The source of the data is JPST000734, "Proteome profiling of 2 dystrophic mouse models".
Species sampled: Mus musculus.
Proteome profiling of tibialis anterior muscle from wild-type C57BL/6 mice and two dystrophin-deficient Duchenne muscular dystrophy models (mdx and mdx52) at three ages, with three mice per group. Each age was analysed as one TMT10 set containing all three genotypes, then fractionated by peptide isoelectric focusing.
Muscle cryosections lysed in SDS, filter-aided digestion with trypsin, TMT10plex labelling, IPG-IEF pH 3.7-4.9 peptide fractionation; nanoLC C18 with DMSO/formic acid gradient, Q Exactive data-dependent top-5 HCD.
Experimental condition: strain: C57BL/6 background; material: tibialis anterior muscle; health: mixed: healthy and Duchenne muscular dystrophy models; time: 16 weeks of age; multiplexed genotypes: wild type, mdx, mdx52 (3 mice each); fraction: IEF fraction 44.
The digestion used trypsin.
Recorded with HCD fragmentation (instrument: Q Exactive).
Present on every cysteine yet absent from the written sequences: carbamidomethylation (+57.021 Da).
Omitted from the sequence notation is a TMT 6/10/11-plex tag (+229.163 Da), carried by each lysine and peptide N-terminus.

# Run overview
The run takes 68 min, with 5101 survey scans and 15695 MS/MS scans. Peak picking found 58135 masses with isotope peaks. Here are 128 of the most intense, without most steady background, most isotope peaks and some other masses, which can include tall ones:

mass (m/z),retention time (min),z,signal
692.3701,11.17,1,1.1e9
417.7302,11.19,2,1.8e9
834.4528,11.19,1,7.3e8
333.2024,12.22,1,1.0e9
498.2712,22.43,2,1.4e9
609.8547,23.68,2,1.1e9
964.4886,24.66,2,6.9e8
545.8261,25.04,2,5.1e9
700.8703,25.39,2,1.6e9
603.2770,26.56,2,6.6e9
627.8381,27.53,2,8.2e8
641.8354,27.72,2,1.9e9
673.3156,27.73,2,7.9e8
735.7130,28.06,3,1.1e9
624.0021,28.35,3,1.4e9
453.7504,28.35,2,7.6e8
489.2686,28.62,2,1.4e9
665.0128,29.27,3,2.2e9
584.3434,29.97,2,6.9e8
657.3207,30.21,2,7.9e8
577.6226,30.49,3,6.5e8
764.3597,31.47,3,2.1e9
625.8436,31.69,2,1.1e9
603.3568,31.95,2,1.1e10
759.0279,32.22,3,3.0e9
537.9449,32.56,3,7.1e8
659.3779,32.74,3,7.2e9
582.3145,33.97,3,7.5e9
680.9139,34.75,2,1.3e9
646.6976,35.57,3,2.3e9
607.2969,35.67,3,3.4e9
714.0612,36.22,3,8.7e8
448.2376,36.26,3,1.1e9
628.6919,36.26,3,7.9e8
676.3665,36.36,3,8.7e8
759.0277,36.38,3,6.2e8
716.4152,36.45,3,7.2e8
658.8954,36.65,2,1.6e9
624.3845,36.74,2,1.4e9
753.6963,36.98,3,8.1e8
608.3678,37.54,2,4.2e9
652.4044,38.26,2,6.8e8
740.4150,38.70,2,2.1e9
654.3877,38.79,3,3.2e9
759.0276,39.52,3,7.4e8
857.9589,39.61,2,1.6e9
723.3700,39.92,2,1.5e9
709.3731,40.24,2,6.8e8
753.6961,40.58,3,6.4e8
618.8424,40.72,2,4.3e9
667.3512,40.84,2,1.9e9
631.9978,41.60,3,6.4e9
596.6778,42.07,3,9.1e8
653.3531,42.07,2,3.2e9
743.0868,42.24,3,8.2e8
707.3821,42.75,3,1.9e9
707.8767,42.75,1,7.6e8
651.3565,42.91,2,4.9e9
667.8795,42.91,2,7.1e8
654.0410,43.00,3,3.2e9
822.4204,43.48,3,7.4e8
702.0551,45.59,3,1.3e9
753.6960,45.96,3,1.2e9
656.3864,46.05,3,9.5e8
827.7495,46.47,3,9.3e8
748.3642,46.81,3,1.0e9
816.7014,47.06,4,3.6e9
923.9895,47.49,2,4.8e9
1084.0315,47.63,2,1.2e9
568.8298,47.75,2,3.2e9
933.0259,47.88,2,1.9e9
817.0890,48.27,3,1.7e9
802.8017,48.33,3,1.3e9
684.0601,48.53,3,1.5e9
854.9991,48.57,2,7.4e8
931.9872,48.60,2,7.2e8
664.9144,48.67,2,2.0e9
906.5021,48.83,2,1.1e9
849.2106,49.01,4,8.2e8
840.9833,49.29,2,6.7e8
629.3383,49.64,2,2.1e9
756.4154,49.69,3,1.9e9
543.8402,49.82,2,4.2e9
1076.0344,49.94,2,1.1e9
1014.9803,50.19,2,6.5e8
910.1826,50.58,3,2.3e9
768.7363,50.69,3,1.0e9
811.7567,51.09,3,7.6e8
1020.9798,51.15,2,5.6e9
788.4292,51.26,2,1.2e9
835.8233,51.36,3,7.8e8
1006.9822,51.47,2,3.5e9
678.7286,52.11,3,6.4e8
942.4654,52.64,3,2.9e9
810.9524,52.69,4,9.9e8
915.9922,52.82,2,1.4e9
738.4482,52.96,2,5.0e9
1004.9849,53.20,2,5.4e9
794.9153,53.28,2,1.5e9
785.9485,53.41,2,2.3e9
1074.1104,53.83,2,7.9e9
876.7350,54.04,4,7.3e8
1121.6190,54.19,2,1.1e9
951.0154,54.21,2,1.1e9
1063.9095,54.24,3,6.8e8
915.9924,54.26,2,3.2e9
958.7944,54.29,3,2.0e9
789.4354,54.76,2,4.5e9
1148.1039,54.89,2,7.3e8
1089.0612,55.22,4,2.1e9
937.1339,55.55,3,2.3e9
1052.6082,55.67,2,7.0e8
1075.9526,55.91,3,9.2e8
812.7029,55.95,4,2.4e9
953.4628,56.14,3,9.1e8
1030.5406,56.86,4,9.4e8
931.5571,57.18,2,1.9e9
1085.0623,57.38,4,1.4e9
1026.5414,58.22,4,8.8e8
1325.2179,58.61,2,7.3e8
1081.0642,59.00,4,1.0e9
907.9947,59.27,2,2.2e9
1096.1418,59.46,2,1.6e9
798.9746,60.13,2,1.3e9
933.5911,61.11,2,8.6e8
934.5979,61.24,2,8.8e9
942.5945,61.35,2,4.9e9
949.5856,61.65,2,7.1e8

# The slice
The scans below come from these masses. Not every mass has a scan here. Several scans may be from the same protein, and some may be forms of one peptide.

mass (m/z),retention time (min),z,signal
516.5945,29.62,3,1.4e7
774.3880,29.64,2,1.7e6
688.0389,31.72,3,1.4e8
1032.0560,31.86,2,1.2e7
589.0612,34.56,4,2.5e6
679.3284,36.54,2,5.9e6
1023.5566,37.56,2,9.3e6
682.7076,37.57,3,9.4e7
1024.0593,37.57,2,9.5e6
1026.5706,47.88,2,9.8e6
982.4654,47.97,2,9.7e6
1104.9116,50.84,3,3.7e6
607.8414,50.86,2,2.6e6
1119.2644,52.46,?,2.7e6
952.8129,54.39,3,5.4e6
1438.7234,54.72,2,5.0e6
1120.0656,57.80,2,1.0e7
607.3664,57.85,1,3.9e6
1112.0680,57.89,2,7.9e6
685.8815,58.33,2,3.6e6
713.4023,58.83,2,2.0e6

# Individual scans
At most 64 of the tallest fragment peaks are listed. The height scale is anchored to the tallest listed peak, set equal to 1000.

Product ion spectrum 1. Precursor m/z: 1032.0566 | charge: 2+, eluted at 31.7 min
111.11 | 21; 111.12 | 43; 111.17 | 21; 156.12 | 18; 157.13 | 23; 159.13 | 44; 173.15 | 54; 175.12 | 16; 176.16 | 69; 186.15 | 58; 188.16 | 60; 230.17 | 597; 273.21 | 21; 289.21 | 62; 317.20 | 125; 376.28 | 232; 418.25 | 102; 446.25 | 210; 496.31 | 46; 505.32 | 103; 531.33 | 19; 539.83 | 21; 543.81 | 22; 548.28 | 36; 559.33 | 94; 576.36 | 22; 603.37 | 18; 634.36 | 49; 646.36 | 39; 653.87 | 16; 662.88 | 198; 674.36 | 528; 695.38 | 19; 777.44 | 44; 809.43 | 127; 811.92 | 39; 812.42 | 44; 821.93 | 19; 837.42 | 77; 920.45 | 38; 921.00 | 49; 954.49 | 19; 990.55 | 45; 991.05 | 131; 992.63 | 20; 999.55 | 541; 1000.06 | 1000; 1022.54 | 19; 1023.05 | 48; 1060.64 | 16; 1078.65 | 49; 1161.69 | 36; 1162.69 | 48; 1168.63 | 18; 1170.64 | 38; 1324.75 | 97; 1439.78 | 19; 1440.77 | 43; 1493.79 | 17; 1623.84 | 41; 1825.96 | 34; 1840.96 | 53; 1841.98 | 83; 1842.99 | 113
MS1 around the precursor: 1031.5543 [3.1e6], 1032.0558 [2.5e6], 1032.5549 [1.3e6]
Annotation: 230.17 is cleaved tag, 289.21 is a1+, 317.20 is b1+, 376.28 is y1+, 418.25 is a2+, 446.25 is b2+, 505.32 is y2+, 531.33 is a3+, 539.83 is y5++, 559.33 is b3+, 634.36 is y3+, 646.36 is a4+, 674.36 is b4+, 809.43 is a5+, 837.42 is b5+, 920.45 is b6-CH4SO+, 999.55 is parent-CH4SO++, 1000.06 is parent-CH4SO++ M+1, 1022.54 is parent-H2O++, 1023.05 is parent-NH3++, 1060.64 is y5-H2O+, 1078.65 is y5+, 1161.69 is y6-CH4SO+, 1162.69 is y6-CH4SO+ M+1, 1324.75 is y7-CH4SO+, 1439.78 is y8-CH4SO+, 1493.79 is b9-CH4SO+
Peptide candidates:
1. SELDYM[Oxidation]SKEEK with an M+1 precursor (confident, 99%)
Source protein: Titin (Ttn, A2ASS6)

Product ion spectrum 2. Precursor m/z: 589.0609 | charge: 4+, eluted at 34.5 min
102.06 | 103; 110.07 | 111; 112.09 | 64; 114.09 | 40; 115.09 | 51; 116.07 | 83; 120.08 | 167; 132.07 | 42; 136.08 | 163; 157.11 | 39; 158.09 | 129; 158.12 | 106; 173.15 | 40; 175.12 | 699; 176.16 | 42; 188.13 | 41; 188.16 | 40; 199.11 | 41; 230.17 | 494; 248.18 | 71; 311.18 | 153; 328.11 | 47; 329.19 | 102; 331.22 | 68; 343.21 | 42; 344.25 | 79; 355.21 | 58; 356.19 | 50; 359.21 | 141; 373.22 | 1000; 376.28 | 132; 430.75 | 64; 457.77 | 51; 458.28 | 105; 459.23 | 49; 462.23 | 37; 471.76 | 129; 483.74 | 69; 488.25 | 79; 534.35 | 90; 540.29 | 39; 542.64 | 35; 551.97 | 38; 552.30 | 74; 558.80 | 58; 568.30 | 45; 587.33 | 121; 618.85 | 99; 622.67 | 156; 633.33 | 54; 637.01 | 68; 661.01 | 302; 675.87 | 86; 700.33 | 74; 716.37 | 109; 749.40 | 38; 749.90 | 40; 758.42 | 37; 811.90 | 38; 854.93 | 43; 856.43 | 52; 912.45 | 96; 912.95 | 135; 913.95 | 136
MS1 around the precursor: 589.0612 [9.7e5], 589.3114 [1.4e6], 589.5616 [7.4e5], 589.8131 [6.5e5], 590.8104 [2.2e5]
Annotation: 102.06 is imm. E, 112.09 is imm. R-NH3, 120.08 is imm. F, 136.08 is imm. Y, 157.11 is y1-H2O+, 158.09 is y1-NH3+, 175.12 is y1+, 199.11 is PT internal, 230.17 is cleaved tag, 328.11 is PDD internal, 331.22 is a1+, 355.21 is y3-H2O+, 356.19 is y3-NH3+, 359.21 is b1+, 373.22 is y3+, 458.28 is b2+, 488.25 is y4+, 551.97 is b9+++, 552.30 is b9+++ M+1, 587.33 is b3+, 618.85 is b6++, 622.67 is b11+++, 661.01 is b12+++, 675.87 is b7++, 700.33 is y6+, 716.37 is b4+, 749.40 is b8++, 749.90 is b8++ M+1, 856.43 is y7+
Peptide candidates:
1. EVEEYKNFRPDDPTR (confident, 99%)
Source protein: Dynamin-2 (Dnm2, P39054)

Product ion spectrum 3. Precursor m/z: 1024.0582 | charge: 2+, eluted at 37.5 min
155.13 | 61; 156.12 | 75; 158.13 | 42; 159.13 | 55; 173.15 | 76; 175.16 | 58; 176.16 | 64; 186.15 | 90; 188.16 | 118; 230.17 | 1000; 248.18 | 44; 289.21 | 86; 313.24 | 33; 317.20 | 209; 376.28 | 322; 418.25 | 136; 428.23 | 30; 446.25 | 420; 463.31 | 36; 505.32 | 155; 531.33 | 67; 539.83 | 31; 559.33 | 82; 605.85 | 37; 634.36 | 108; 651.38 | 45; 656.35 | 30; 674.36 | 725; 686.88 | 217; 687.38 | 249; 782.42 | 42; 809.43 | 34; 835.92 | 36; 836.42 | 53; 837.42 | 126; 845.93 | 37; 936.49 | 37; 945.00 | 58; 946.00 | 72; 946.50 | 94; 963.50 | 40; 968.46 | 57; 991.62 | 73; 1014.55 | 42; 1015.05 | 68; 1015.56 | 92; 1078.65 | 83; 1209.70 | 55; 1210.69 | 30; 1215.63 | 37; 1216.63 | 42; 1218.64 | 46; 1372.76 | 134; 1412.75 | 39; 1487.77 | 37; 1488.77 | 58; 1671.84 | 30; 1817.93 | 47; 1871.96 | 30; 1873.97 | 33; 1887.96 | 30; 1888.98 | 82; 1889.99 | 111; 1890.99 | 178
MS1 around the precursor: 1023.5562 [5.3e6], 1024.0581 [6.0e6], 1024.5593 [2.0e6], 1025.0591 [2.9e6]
Annotation: 230.17 is cleaved tag, 289.21 is a1+, 317.20 is b1+, 376.28 is y1+, 418.25 is a2+, 428.23 is b2-H2O+, 446.25 is b2+, 505.32 is y2+, 531.33 is a3+, 539.83 is y5++, 559.33 is b3+, 634.36 is y3+, 656.35 is b4-H2O+, 674.36 is b4+, 686.88 is y7++, 687.38 is y7++ M+1, 809.43 is a5+, 835.92 is b10++, 836.42 is b10++ M+1, 837.42 is b5+, 968.46 is b6+, 991.62 is y4+, 1014.55 is parent-H2O++, 1015.05 is parent-NH3++, 1015.56 is parent-NH3++ M+1, 1078.65 is y5+, 1209.70 is y6+, 1372.76 is y7+, 1412.75 is b8+, 1487.77 is y8+, 1488.77 is y8+ M+1
Peptide candidates:
1. SELDYMSKEEK with an M+1 precursor (confident, 99%)
Source protein: Titin (Ttn, A2ASS6)

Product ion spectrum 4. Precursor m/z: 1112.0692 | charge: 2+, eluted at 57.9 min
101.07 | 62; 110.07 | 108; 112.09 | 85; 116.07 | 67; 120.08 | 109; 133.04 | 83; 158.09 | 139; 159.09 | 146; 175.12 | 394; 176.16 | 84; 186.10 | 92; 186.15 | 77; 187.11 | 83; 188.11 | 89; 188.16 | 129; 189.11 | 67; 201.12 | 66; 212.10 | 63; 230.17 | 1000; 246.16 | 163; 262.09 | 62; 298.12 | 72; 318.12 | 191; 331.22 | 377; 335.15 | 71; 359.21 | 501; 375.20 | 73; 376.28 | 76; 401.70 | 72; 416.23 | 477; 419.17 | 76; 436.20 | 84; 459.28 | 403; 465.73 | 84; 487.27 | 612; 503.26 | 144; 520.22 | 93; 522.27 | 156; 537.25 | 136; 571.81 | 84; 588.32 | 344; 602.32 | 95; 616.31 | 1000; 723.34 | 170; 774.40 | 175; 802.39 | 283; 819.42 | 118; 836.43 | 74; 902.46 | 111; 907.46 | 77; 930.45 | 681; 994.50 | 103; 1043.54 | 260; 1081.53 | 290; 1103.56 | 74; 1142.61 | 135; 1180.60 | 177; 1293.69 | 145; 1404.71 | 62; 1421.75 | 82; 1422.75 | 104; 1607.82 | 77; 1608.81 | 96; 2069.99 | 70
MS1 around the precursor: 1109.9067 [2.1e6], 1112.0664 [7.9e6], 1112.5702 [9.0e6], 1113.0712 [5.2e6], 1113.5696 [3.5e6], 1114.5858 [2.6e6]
Annotation: 101.07 is imm. Q, 112.09 is imm. R-NH3, 133.04 is imm. C(cam), 158.09 is y1-NH3+, 159.09 is imm. W, 175.12 is y1+, 187.11 is VS internal, 201.12 is IS internal, 230.17 is cleaved tag, 262.09 is TC internal, 318.12 is y2-NH3+, 331.22 is a1+, 335.15 is y2+, 359.21 is b1+, 416.23 is b2+, 419.17 is y3-NH3+, 436.20 is y3+, 459.28 is a3+, 487.27 is b3+, 520.22 is y4-NH3+, 537.25 is y4+, 588.32 is a4+, 616.31 is b4+, 723.34 is y6+, 774.40 is a5+, 802.39 is b5+, 836.43 is y7+, 902.46 is a6+, 907.46 is y8+, 930.45 is b6+, 994.50 is y9+, 1043.54 is b7+, 1081.53 is y10+, 1103.56 is parent-NH3++, 1142.61 is b8+, 1180.60 is y11+, 1293.69 is y12+, 1404.71 is y13-NH3+, 1421.75 is y13+, 1422.75 is y13+ M+1, 1607.82 is y14+, 1608.81 is y14+ M+1
Peptide candidates:
1. EGAEWQLVSSAISVTTCR (confident, 99%)
Source protein: Titin (Ttn, A2ASS6)

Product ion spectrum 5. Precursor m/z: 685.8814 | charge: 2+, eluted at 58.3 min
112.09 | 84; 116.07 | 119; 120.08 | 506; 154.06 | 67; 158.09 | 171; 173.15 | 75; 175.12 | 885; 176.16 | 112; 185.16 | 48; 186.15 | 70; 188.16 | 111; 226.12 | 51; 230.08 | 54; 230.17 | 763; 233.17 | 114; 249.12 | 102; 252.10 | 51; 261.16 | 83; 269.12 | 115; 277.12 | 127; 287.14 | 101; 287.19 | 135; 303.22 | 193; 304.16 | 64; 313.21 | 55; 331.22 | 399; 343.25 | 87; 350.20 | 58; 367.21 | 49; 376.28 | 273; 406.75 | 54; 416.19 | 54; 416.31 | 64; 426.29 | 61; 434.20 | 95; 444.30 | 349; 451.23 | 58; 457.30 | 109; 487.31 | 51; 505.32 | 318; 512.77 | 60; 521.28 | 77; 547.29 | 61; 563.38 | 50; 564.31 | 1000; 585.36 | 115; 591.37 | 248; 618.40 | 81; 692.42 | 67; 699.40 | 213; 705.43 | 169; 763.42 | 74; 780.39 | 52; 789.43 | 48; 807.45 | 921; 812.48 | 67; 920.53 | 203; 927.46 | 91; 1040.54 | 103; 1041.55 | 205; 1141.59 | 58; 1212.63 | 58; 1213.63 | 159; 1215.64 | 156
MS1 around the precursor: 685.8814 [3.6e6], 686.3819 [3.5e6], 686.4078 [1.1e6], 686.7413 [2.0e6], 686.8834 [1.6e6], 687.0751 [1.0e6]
Annotation: 112.09 is imm. R-NH3, 120.08 is imm. F, 158.09 is y1-NH3+, 175.12 is y1+, 230.17 is cleaved tag, 233.17 is LF-CO internal, 249.12 is FT internal, 261.16 is LF internal, 277.12 is FE internal, 287.14 is y2-NH3+, 303.22 is a1+, 304.16 is y2+, 331.22 is b1+, 416.31 is a2+, 426.29 is b2-H2O+, 434.20 is y3-NH3+, 444.30 is b2+, 451.23 is y3+, 547.29 is y4-NH3+, 563.38 is a3+, 564.31 is y4+, 591.37 is b3+, 692.42 is b4+, 780.39 is y6+, 789.43 is b5-H2O+, 807.45 is b5+, 920.53 is b6+, 927.46 is y7+, 1040.54 is y8+
Peptide candidates:
1. TLFTDLFER (confident, 99%)
Source protein: Casein kinase I isoform gamma-1 (Csnk1g1, Q8BTH8)

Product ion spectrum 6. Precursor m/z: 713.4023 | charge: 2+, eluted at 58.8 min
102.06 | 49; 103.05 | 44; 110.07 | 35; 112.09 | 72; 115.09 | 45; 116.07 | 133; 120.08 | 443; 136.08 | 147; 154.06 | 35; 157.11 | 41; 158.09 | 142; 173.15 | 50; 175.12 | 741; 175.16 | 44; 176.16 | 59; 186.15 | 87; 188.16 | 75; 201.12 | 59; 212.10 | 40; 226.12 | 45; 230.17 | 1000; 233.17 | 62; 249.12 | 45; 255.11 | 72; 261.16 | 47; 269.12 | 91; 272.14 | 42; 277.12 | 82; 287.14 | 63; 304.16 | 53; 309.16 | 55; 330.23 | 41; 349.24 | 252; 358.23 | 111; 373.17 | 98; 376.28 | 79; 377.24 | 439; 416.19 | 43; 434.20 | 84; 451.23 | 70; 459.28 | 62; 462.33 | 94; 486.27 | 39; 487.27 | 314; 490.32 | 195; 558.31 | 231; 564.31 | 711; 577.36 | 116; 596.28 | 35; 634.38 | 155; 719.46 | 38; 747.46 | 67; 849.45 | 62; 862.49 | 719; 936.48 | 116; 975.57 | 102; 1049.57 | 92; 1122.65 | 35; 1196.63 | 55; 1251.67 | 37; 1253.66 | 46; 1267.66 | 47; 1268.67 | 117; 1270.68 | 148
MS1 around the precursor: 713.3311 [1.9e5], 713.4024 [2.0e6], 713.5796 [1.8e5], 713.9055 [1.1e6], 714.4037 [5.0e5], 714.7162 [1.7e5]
Annotation: 102.06 is imm. E, 112.09 is imm. R-NH3, 120.08 is imm. F, 157.11 is y1-H2O+, 158.09 is y1-NH3+, 175.12 is y1+, 201.12 is IS internal, 230.17 is cleaved tag, 233.17 is IF-CO internal, 249.12 is FE-CO internal, 261.16 is IF internal, 277.12 is FE internal, 287.14 is y2-NH3+, 304.16 is y2+, 349.24 is a1+, 373.17 is SGLD internal, 377.24 is b1+, 434.20 is y3-NH3+, 451.23 is y3+, 462.33 is a2+, 490.32 is b2+, 564.31 is y4+, 577.36 is b3+, 634.38 is b4+, 719.46 is a5+, 747.46 is b5+, 849.45 is y7+, 862.49 is b6+, 936.48 is y8+, 975.57 is b7+, 1049.57 is y9+, 1122.65 is b8+
Peptide candidates:
1. FISGLDIFER (confident, 99%)
Source protein: Titin (Ttn, A2ASS6)

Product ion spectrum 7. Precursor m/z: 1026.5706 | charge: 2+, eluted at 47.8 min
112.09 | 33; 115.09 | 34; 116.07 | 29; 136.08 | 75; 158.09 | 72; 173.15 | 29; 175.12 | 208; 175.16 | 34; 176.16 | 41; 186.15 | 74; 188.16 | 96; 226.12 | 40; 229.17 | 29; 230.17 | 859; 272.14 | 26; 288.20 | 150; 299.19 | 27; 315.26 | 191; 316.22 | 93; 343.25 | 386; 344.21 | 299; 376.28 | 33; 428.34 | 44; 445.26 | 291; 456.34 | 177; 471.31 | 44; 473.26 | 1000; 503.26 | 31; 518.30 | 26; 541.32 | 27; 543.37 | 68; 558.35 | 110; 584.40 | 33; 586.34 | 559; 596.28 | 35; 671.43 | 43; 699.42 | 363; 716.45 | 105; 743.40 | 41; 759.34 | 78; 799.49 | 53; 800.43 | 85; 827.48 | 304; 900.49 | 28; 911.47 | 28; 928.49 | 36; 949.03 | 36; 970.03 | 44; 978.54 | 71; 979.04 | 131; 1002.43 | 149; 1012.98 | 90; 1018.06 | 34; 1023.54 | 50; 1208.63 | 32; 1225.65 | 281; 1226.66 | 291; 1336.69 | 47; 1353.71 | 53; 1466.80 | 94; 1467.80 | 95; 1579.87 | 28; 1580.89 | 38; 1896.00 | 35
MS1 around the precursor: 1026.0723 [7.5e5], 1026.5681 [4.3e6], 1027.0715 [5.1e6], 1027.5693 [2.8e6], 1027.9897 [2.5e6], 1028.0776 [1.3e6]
Annotation: 112.09 is imm. R-NH3, 158.09 is y1-NH3+, 175.12 is y1+, 226.12 is QP internal, 230.17 is cleaved tag, 288.20 is y2+, 316.22 is a1+, 344.21 is b1+, 445.26 is a2+, 473.26 is b2+, 518.30 is y4+, 558.35 is a3+, 586.34 is b3+, 671.43 is a4+, 699.42 is b4+, 743.40 is y6+, 799.49 is a5+, 800.43 is y7+, 827.48 is b5+, 911.47 is y8-NH3+, 928.49 is y8+, 1018.06 is parent-NH3++, 1208.63 is y11-NH3+, 1225.65 is y11+, 1226.66 is y11+ M+1, 1336.69 is y12-NH3+, 1353.71 is y12+, 1466.80 is y13+, 1467.80 is y13+ M+1, 1579.87 is y14+, 1580.89 is y14+ M+1
Peptide candidates:
1. NEILQPSLQGPQTELR (confident, 99%)
Source protein: Kelch-like protein 22 (Klhl22, Q99JN2)

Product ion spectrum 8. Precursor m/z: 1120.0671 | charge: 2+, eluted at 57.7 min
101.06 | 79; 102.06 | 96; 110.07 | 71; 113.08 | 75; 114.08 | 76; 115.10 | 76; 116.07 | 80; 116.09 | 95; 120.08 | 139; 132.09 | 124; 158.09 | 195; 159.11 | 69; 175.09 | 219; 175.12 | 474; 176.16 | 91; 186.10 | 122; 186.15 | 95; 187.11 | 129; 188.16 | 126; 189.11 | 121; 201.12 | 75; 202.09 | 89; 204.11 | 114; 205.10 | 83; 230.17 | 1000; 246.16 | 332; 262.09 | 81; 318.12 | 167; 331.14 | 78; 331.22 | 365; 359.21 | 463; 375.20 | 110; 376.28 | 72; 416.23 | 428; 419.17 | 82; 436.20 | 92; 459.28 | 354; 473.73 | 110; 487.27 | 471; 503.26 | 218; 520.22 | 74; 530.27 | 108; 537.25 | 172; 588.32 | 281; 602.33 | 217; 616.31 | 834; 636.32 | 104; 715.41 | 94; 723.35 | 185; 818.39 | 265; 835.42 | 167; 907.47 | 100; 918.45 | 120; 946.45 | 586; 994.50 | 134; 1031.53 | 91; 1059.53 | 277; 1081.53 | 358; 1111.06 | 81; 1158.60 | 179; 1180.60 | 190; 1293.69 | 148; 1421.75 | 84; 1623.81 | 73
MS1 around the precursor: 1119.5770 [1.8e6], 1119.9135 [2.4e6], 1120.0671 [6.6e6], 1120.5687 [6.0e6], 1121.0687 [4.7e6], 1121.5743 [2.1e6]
Against scan 4, this peptide measures about 16.00 Da heavier. Shared peaks include scan 4's y4+, y6+, y8+, y9+, y10+, y11+, y12+ and y13+. Shifted by that mass: scan 4's b5+ to 818.39, b6+ to 946.45, b7+ to 1059.53, b8+ to 1158.60, y14+ to 1623.81.
Annotation: 158.09 is y1-NH3+, 159.11 is VS-CO internal, 175.12 is y1+, 187.11 is VS internal, 201.12 is IS internal, 230.17 is cleaved tag, 262.09 is TC internal, 318.12 is y2-NH3+, 331.14 is W[Oxidation]Q internal, 331.22 is a1+, 359.21 is b1+, 416.23 is b2+, 419.17 is y3-NH3+, 436.20 is y3+, 459.28 is a3+, 487.27 is b3+, 520.22 is y4-NH3+, 537.25 is y4+, 588.32 is a4+, 616.31 is b4+, 636.32 is y5+, 723.35 is y6+, 818.39 is b5+, 907.47 is y8+, 918.45 is a6+, 946.45 is b6+, 994.50 is y9+, 1031.53 is a7+, 1059.53 is b7+, 1081.53 is y10+, 1111.06 is parent-H2O++, 1158.60 is b8+, 1180.60 is y11+, 1293.69 is y12+, 1421.75 is y13+, 1623.81 is y14+
Peptide candidates:
1. EGAEW[Oxidation]QLVSSAISVTTCR (fairly confident, 90%)
Source protein: Titin (Ttn, A2ASS6)

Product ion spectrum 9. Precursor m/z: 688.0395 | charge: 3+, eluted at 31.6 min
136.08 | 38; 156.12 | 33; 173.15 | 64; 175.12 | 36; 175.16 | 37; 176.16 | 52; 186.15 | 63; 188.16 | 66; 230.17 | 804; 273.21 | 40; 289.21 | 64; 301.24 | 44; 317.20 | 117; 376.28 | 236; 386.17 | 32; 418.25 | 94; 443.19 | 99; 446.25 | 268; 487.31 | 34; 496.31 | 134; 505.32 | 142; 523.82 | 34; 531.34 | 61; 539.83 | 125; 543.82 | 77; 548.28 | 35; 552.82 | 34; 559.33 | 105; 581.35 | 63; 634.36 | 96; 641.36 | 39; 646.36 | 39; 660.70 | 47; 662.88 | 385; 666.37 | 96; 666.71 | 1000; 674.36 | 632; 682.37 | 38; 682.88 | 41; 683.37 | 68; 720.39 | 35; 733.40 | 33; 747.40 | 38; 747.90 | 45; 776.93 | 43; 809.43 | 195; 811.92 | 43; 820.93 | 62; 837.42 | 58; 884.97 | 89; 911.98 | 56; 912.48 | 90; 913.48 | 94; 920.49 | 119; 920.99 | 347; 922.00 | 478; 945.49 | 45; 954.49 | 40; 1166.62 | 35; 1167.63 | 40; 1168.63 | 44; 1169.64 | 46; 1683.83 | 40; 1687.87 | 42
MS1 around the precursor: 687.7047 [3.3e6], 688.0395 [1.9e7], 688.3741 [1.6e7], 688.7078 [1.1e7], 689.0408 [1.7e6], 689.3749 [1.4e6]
Annotation: 136.08 is imm. Y, 230.17 is cleaved tag, 289.21 is a1+, 317.20 is b1+, 376.28 is y1+, 418.25 is a2+, 446.25 is b2+, 487.31 is y2-H2O+, 496.31 is y4++, 505.32 is y2+, 531.34 is a3+, 539.83 is y5++, 559.33 is b3+, 634.36 is y3+, 646.36 is a4+, 666.71 is parent-CH4SO+++, 674.36 is b4+, 682.37 is parent-NH3+++, 809.43 is a5+, 837.42 is b5+
Peptide candidates:
1. SELDYM[Oxidation]SKEEK (confident, 99%)
Source protein: Titin (Ttn, A2ASS6)

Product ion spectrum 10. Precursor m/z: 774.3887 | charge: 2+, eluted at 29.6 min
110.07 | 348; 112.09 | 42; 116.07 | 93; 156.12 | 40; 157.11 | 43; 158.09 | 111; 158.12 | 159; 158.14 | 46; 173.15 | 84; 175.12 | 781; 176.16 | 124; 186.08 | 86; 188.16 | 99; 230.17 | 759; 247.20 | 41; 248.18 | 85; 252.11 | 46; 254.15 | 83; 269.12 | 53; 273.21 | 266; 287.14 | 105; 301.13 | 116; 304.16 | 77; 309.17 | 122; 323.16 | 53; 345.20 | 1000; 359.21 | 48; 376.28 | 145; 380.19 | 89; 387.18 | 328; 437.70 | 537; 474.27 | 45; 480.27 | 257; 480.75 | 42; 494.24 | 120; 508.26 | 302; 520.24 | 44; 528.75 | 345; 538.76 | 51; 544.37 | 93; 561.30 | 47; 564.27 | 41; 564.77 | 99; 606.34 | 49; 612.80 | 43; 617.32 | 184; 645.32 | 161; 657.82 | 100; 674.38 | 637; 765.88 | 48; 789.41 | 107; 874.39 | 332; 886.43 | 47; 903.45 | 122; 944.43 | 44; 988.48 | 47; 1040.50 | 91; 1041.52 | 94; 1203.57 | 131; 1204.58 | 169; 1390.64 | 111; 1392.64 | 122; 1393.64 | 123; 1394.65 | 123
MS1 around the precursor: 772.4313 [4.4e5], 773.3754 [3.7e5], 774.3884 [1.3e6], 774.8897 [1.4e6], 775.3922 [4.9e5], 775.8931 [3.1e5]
Annotation: 110.07 is imm. H, 112.09 is imm. R-NH3, 157.11 is y1-H2O+, 158.09 is y1-NH3+, 175.12 is y1+, 230.17 is cleaved tag, 252.11 is HN internal, 287.14 is y2-NH3+, 301.13 is YH internal, 304.16 is y2+, 345.20 is b1+, 437.70 is b5++, 474.27 is y4+, 480.27 is a2+, 494.24 is b6++, 508.26 is b2+, 528.75 is b7-H2O++, 561.30 is y5+, 564.27 is b8-H2O++, 617.32 is a3+, 645.32 is b3+, 674.38 is y6+, 765.88 is parent-NH3++, 789.41 is y7+, 874.39 is b5+, 886.43 is y8-NH3+, 903.45 is y8+, 1040.50 is y9+, 1041.52 is y9+ M+1, 1203.57 is y10+, 1204.58 is y10+ M+1
Peptide candidates:
1. DYHNDLSAVER (confident, 99%)
Source protein: Kelch-like protein 22 (Klhl22, Q99JN2)

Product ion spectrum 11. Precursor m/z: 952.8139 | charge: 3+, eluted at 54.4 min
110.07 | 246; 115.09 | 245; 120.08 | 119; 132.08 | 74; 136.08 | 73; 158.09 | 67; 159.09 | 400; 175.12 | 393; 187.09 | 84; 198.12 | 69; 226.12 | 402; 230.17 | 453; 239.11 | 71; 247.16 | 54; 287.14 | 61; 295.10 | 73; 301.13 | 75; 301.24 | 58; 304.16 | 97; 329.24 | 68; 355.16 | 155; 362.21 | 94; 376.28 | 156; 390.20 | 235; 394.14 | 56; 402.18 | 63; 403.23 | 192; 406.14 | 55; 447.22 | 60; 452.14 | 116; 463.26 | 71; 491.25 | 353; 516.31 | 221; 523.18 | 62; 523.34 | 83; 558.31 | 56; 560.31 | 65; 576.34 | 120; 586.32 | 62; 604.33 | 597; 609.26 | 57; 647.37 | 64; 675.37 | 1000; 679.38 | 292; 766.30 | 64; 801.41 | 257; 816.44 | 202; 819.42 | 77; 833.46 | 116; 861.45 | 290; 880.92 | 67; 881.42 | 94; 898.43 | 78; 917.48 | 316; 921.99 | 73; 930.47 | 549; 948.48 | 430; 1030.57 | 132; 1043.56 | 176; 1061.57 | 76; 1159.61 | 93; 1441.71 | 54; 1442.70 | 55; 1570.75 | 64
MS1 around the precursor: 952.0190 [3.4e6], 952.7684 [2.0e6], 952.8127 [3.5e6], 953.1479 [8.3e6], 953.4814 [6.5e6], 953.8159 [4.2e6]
Annotation: 110.07 is imm. H, 136.08 is imm. Y, 158.09 is y1-NH3+, 159.09 is imm. W, 175.12 is y1+, 198.12 is PQ-CO internal, 226.12 is PQ internal, 230.17 is cleaved tag, 239.11 is TH internal, 287.14 is y2-NH3+, 301.13 is HY internal, 304.16 is y2+, 355.16 is PQE internal, 362.21 is a1+, 390.20 is b1+, 402.18 is THY internal, 403.23 is y3+, 463.26 is a2+, 491.25 is b2+, 516.31 is y4+, 576.34 is a3+, 586.32 is b3-H2O+, 604.33 is b3+, 647.37 is a4+, 675.37 is b4+, 679.38 is y5+, 816.44 is y6+, 833.46 is a5+, 861.45 is b5+, 898.43 is y16++, 917.48 is y7+, 930.47 is b6-H2O+, 948.48 is b6+, 1030.57 is y8+, 1043.56 is b7-H2O+, 1061.57 is b7+, 1159.61 is y9+, 1441.71 is y13+, 1570.75 is y14+
Peptide candidates:
1. CTLAWSLPQED[Dehydrated]GGAEITHYIVER (leaning, 80%)
2. something else (doubtful, 20%)
Source protein: Titin (Ttn, A2ASS6), if the peptide is right

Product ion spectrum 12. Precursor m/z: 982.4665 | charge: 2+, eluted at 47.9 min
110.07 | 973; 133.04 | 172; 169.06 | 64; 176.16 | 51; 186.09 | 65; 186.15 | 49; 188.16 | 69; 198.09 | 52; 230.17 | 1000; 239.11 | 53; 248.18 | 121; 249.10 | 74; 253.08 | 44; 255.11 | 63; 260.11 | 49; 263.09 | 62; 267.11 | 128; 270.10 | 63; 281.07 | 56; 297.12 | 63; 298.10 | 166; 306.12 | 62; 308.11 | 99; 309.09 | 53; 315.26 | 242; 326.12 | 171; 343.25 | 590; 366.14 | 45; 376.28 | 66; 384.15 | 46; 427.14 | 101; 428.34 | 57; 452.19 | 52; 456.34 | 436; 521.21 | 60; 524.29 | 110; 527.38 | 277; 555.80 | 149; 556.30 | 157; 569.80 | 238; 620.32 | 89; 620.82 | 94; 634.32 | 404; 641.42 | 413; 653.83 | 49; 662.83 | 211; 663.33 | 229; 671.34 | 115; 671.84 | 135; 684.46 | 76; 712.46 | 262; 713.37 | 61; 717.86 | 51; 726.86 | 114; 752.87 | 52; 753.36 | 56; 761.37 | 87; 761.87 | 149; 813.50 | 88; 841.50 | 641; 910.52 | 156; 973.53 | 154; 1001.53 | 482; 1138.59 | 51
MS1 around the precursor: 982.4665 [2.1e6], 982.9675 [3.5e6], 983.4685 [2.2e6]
Annotation: 110.07 is imm. H, 133.04 is imm. C(cam), 186.09 is AN internal, 230.17 is cleaved tag, 239.11 is HE-CO internal, 249.10 is HE-H2O internal, 260.11 is VC internal, 267.11 is HE internal, 270.10 is CH-CO internal, 298.10 is CH internal, 308.11 is y2-H2O+, 315.26 is a1+, 326.12 is y2+, 343.25 is b1+, 427.14 is ECH internal, 428.34 is a2+, 452.19 is HEGQ internal, 456.34 is b2+, 527.38 is b3+, 569.80 is b8++, 634.32 is b9++, 641.42 is b4+, 653.83 is b10-H2O++, 662.83 is b10++, 663.33 is b10++ M+1, 684.46 is a5+, 712.46 is b5+, 717.86 is b11-H2O++, 726.86 is b11++, 761.37 is b12-H2O++, 761.87 is b12-H2O++ M+1, 813.50 is a6+, 841.50 is b6+, 973.53 is a7+, 1001.53 is b7+, 1138.59 is b8+
Peptide candidates:
1. LLANAECHEGQSVCF (confident, 99%)
Source protein: Titin (Ttn, A2ASS6)

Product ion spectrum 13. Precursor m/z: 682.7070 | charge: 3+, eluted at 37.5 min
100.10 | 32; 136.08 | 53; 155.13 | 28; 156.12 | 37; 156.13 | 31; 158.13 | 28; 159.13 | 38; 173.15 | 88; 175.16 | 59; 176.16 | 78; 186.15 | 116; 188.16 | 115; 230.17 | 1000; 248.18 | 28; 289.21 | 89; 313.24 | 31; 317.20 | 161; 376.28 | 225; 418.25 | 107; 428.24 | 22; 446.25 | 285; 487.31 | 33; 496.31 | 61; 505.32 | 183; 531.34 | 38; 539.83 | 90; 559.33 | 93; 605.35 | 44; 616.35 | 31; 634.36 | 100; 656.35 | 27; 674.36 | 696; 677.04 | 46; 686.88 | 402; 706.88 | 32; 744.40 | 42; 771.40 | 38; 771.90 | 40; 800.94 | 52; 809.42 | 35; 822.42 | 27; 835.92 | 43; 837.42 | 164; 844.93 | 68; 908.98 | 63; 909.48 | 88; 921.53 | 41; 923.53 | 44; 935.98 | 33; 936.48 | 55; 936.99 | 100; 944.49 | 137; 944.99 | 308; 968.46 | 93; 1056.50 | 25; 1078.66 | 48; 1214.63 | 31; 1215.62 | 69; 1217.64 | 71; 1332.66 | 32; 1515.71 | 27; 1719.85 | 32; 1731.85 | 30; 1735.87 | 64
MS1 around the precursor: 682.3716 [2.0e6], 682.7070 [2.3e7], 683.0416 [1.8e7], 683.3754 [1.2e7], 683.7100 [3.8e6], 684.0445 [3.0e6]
Relative to scan 9, the neutral mass is about 16.00 Da lighter. Shared peaks include that scan's b3+, b4+, b5+, y1+, y2+, y3+, y4++ and y5++.
Annotation: 136.08 is imm. Y, 230.17 is cleaved tag, 289.21 is a1+, 317.20 is b1+, 376.28 is y1+, 418.25 is a2+, 428.24 is b2-H2O+, 446.25 is b2+, 487.31 is y2-H2O+, 496.31 is y4++, 505.32 is y2+, 531.34 is a3+, 539.83 is y5++, 559.33 is b3+, 605.35 is y6++, 616.35 is y3-H2O+, 634.36 is y3+, 656.35 is b4-H2O+, 674.36 is b4+, 677.04 is parent-NH3+++, 686.88 is y7++, 706.88 is b8++, 744.40 is y8++, 771.40 is b9++, 771.90 is b9++ M+1, 800.94 is y9++, 809.42 is a5+, 835.92 is b10++, 837.42 is b5+, 968.46 is b6+, 1078.66 is y5+
Peptide candidates:
1. SELDYMSKEEK (confident, 99%)
Source protein: Titin (Ttn, A2ASS6)

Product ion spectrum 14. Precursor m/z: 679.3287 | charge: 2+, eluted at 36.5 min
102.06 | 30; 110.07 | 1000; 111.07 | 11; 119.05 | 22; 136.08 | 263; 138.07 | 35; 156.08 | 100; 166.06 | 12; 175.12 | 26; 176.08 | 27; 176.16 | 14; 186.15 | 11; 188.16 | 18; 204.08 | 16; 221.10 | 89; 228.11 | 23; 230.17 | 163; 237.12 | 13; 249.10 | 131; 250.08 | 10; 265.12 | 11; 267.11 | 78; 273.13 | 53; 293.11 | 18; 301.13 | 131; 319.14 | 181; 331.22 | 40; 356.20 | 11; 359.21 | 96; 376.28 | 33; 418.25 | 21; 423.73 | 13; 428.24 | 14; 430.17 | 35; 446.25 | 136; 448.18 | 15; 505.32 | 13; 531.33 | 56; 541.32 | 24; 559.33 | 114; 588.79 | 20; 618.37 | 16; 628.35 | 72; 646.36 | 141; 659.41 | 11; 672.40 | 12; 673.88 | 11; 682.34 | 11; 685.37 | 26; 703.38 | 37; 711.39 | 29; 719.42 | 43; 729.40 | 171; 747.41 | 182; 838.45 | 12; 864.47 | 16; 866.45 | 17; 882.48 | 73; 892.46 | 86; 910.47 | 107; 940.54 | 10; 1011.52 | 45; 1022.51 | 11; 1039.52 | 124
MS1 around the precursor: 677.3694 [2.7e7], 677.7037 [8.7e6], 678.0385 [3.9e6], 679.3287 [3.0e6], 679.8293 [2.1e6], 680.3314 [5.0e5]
Annotation: 102.06 is imm. E, 110.07 is imm. H, 136.08 is imm. Y, 230.17 is cleaved tag, 237.12 is TY-CO internal, 249.10 is EH-H2O internal, 265.12 is TY internal, 267.11 is EH internal, 293.11 is YE internal, 301.13 is y2-H2O+, 319.14 is y2+, 331.22 is a1+, 359.21 is b1+, 418.25 is a2+, 428.24 is b2-H2O+, 430.17 is y3-H2O+, 446.25 is b2+, 448.18 is y3+, 531.33 is a3+, 541.32 is b3-H2O+, 559.33 is b3+, 588.79 is b8++, 618.37 is a4+, 628.35 is b4-H2O+, 646.36 is b4+, 719.42 is a5+, 729.40 is b5-H2O+, 747.41 is b5+, 882.48 is a6+, 892.46 is b6-H2O+, 910.47 is b6+, 1011.52 is a7+, 1039.52 is b7+
Peptide candidates:
1. ESLSTYEHY (confident, 99%)
Source protein: Titin (Ttn, A2ASS6)

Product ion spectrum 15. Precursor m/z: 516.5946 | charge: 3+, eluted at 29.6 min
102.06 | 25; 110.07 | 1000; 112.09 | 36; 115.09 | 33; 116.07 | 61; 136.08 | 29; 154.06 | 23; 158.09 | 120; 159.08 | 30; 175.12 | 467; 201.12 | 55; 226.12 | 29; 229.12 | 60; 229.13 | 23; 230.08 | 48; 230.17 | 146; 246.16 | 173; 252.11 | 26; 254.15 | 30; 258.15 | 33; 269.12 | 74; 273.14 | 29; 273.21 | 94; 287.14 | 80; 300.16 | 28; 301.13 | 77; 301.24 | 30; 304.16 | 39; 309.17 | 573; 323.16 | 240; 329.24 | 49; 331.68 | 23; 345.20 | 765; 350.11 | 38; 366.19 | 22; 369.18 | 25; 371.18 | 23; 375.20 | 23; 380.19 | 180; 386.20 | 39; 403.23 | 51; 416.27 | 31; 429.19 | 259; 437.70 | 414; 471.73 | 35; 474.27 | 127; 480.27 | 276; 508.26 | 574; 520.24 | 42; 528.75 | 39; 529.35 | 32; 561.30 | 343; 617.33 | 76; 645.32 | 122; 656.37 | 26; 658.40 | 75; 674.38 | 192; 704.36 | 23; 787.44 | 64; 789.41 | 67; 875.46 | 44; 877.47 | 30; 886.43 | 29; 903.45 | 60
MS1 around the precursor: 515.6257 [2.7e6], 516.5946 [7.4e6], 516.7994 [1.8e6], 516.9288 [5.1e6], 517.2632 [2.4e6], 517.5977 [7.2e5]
Same neutral mass as scan 10, at another charge and at about the same time. Shared peaks include scan 10's b5++, y1+, y2+, y4+, y5+, y6+, y7+ and y8+.
Annotation: 102.06 is imm. E, 110.07 is imm. H, 112.09 is imm. R-NH3, 136.08 is imm. Y, 158.09 is y1-NH3+, 159.08 is SA internal, 175.12 is y1+, 201.12 is LS internal, 229.12 is DL internal, 230.08 is ND internal, 230.17 is cleaved tag, 252.11 is HN internal, 258.15 is SAV internal, 273.14 is YH-CO internal, 287.14 is y2-NH3+, 301.13 is YH internal, 304.16 is y2+, 323.16 is b3++, 345.20 is b1+, 371.18 is b4-H2O++, 380.19 is b4++, 386.20 is y3-NH3+, 403.23 is y3+, 429.19 is b5-NH3++, 437.70 is b5++, 474.27 is y4+, 480.27 is a2+, 508.26 is b2+, 528.75 is b7-H2O++, 561.30 is y5+, 617.33 is a3+, 645.32 is b3+, 656.37 is y6-H2O+, 674.38 is y6+, 789.41 is y7+, 886.43 is y8-NH3+, 903.45 is y8+
Peptide candidates:
1. DYHNDLSAVER (confident, 99%)
Source protein: Kelch-like protein 22 (Klhl22, Q99JN2)

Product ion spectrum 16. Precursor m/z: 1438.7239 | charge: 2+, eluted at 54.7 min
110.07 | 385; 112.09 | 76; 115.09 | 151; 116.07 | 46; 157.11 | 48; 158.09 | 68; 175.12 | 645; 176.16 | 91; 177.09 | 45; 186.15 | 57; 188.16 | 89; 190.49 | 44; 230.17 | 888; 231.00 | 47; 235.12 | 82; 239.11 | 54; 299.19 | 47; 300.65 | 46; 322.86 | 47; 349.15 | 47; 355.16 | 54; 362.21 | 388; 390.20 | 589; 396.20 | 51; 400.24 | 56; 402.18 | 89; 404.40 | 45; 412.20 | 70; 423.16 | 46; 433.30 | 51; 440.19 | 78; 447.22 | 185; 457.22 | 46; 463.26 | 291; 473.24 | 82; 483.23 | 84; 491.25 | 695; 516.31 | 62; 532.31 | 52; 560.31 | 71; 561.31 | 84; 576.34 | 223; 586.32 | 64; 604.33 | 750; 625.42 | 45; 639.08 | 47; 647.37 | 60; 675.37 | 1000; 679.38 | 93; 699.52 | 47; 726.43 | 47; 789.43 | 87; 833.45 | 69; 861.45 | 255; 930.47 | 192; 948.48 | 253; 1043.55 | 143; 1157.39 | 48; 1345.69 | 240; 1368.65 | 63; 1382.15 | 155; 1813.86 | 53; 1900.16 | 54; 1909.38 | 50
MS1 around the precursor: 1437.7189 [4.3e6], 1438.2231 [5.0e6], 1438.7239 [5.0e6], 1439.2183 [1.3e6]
Annotation: 110.07 is imm. H, 112.09 is imm. R-NH3, 157.11 is y1-H2O+, 158.09 is y1-NH3+, 175.12 is y1+, 230.17 is cleaved tag, 239.11 is TH internal, 355.16 is PQE internal, 362.21 is a1+, 390.20 is b1+, 402.18 is THY internal, 463.26 is a2+, 473.24 is b2-H2O+, 491.25 is b2+, 516.31 is y4+, 576.34 is a3+, 586.32 is b3-H2O+, 604.33 is b3+, 647.37 is a4+, 675.37 is b4+, 679.38 is y5+, 833.45 is a5+, 861.45 is b5+, 930.47 is b6-H2O+, 948.48 is b6+, 1043.55 is b7-H2O+, 1813.86 is y16+
Peptide candidates:
1. CTLAWSLPQEDGGAEITHYIVER with an M+2 precursor (fairly confident, 90%)
Source protein: Titin (Ttn, A2ASS6)

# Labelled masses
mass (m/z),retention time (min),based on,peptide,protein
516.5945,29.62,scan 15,DYHNDLSAVER,Klhl22
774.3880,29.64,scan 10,DYHNDLSAVER,Klhl22
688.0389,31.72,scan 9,SELDYM[Oxidation]SKEEK,Ttn
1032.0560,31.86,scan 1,SELDYM[Oxidation]SKEEK with an M+1 precursor,Ttn
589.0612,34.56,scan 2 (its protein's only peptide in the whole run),EVEEYKNFRPDDPTR,Dnm2 (rests on one peptide)
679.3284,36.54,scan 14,ESLSTYEHY,Ttn
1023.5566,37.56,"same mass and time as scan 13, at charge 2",SELDYMSKEEK,Ttn
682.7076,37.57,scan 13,SELDYMSKEEK,Ttn
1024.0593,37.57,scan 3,SELDYMSKEEK with an M+1 precursor,Ttn
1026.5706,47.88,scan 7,NEILQPSLQGPQTELR,Klhl22
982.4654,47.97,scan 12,LLANAECHEGQSVCF,Ttn
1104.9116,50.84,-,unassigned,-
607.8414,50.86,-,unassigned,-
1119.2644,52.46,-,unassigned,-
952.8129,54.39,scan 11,CTLAWSLPQED[Dehydrated]GGAEITHYIVER (uncertain),"Ttn, if the peptide is right"
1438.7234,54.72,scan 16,CTLAWSLPQEDGGAEITHYIVER with an M+2 precursor,Ttn
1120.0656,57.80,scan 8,EGAEW[Oxidation]QLVSSAISVTTCR,Ttn
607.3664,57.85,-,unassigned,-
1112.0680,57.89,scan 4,EGAEWQLVSSAISVTTCR,Ttn
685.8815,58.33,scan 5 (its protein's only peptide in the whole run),TLFTDLFER,Csnk1g1 (rests on one peptide)
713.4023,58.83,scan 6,FISGLDIFER,Ttn

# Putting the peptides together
- Scans 1, 3, 4, 6, 8, 9, 12, 13, 14 and 16: 6 peptides of Titin (Ttn, A2ASS6). These scans cover residues 30946-30968, 32556-32573, 33115-33124, 33588-33602, 34009-34019 and 34312-34320 of its 35213 residues. Scan 11 may belong here too.
- Scans 7, 10 and 15: 2 peptides of Kelch-like protein 22 (Klhl22, Q99JN2). These scans cover residues 279-294 and 408-418 of its 634 residues.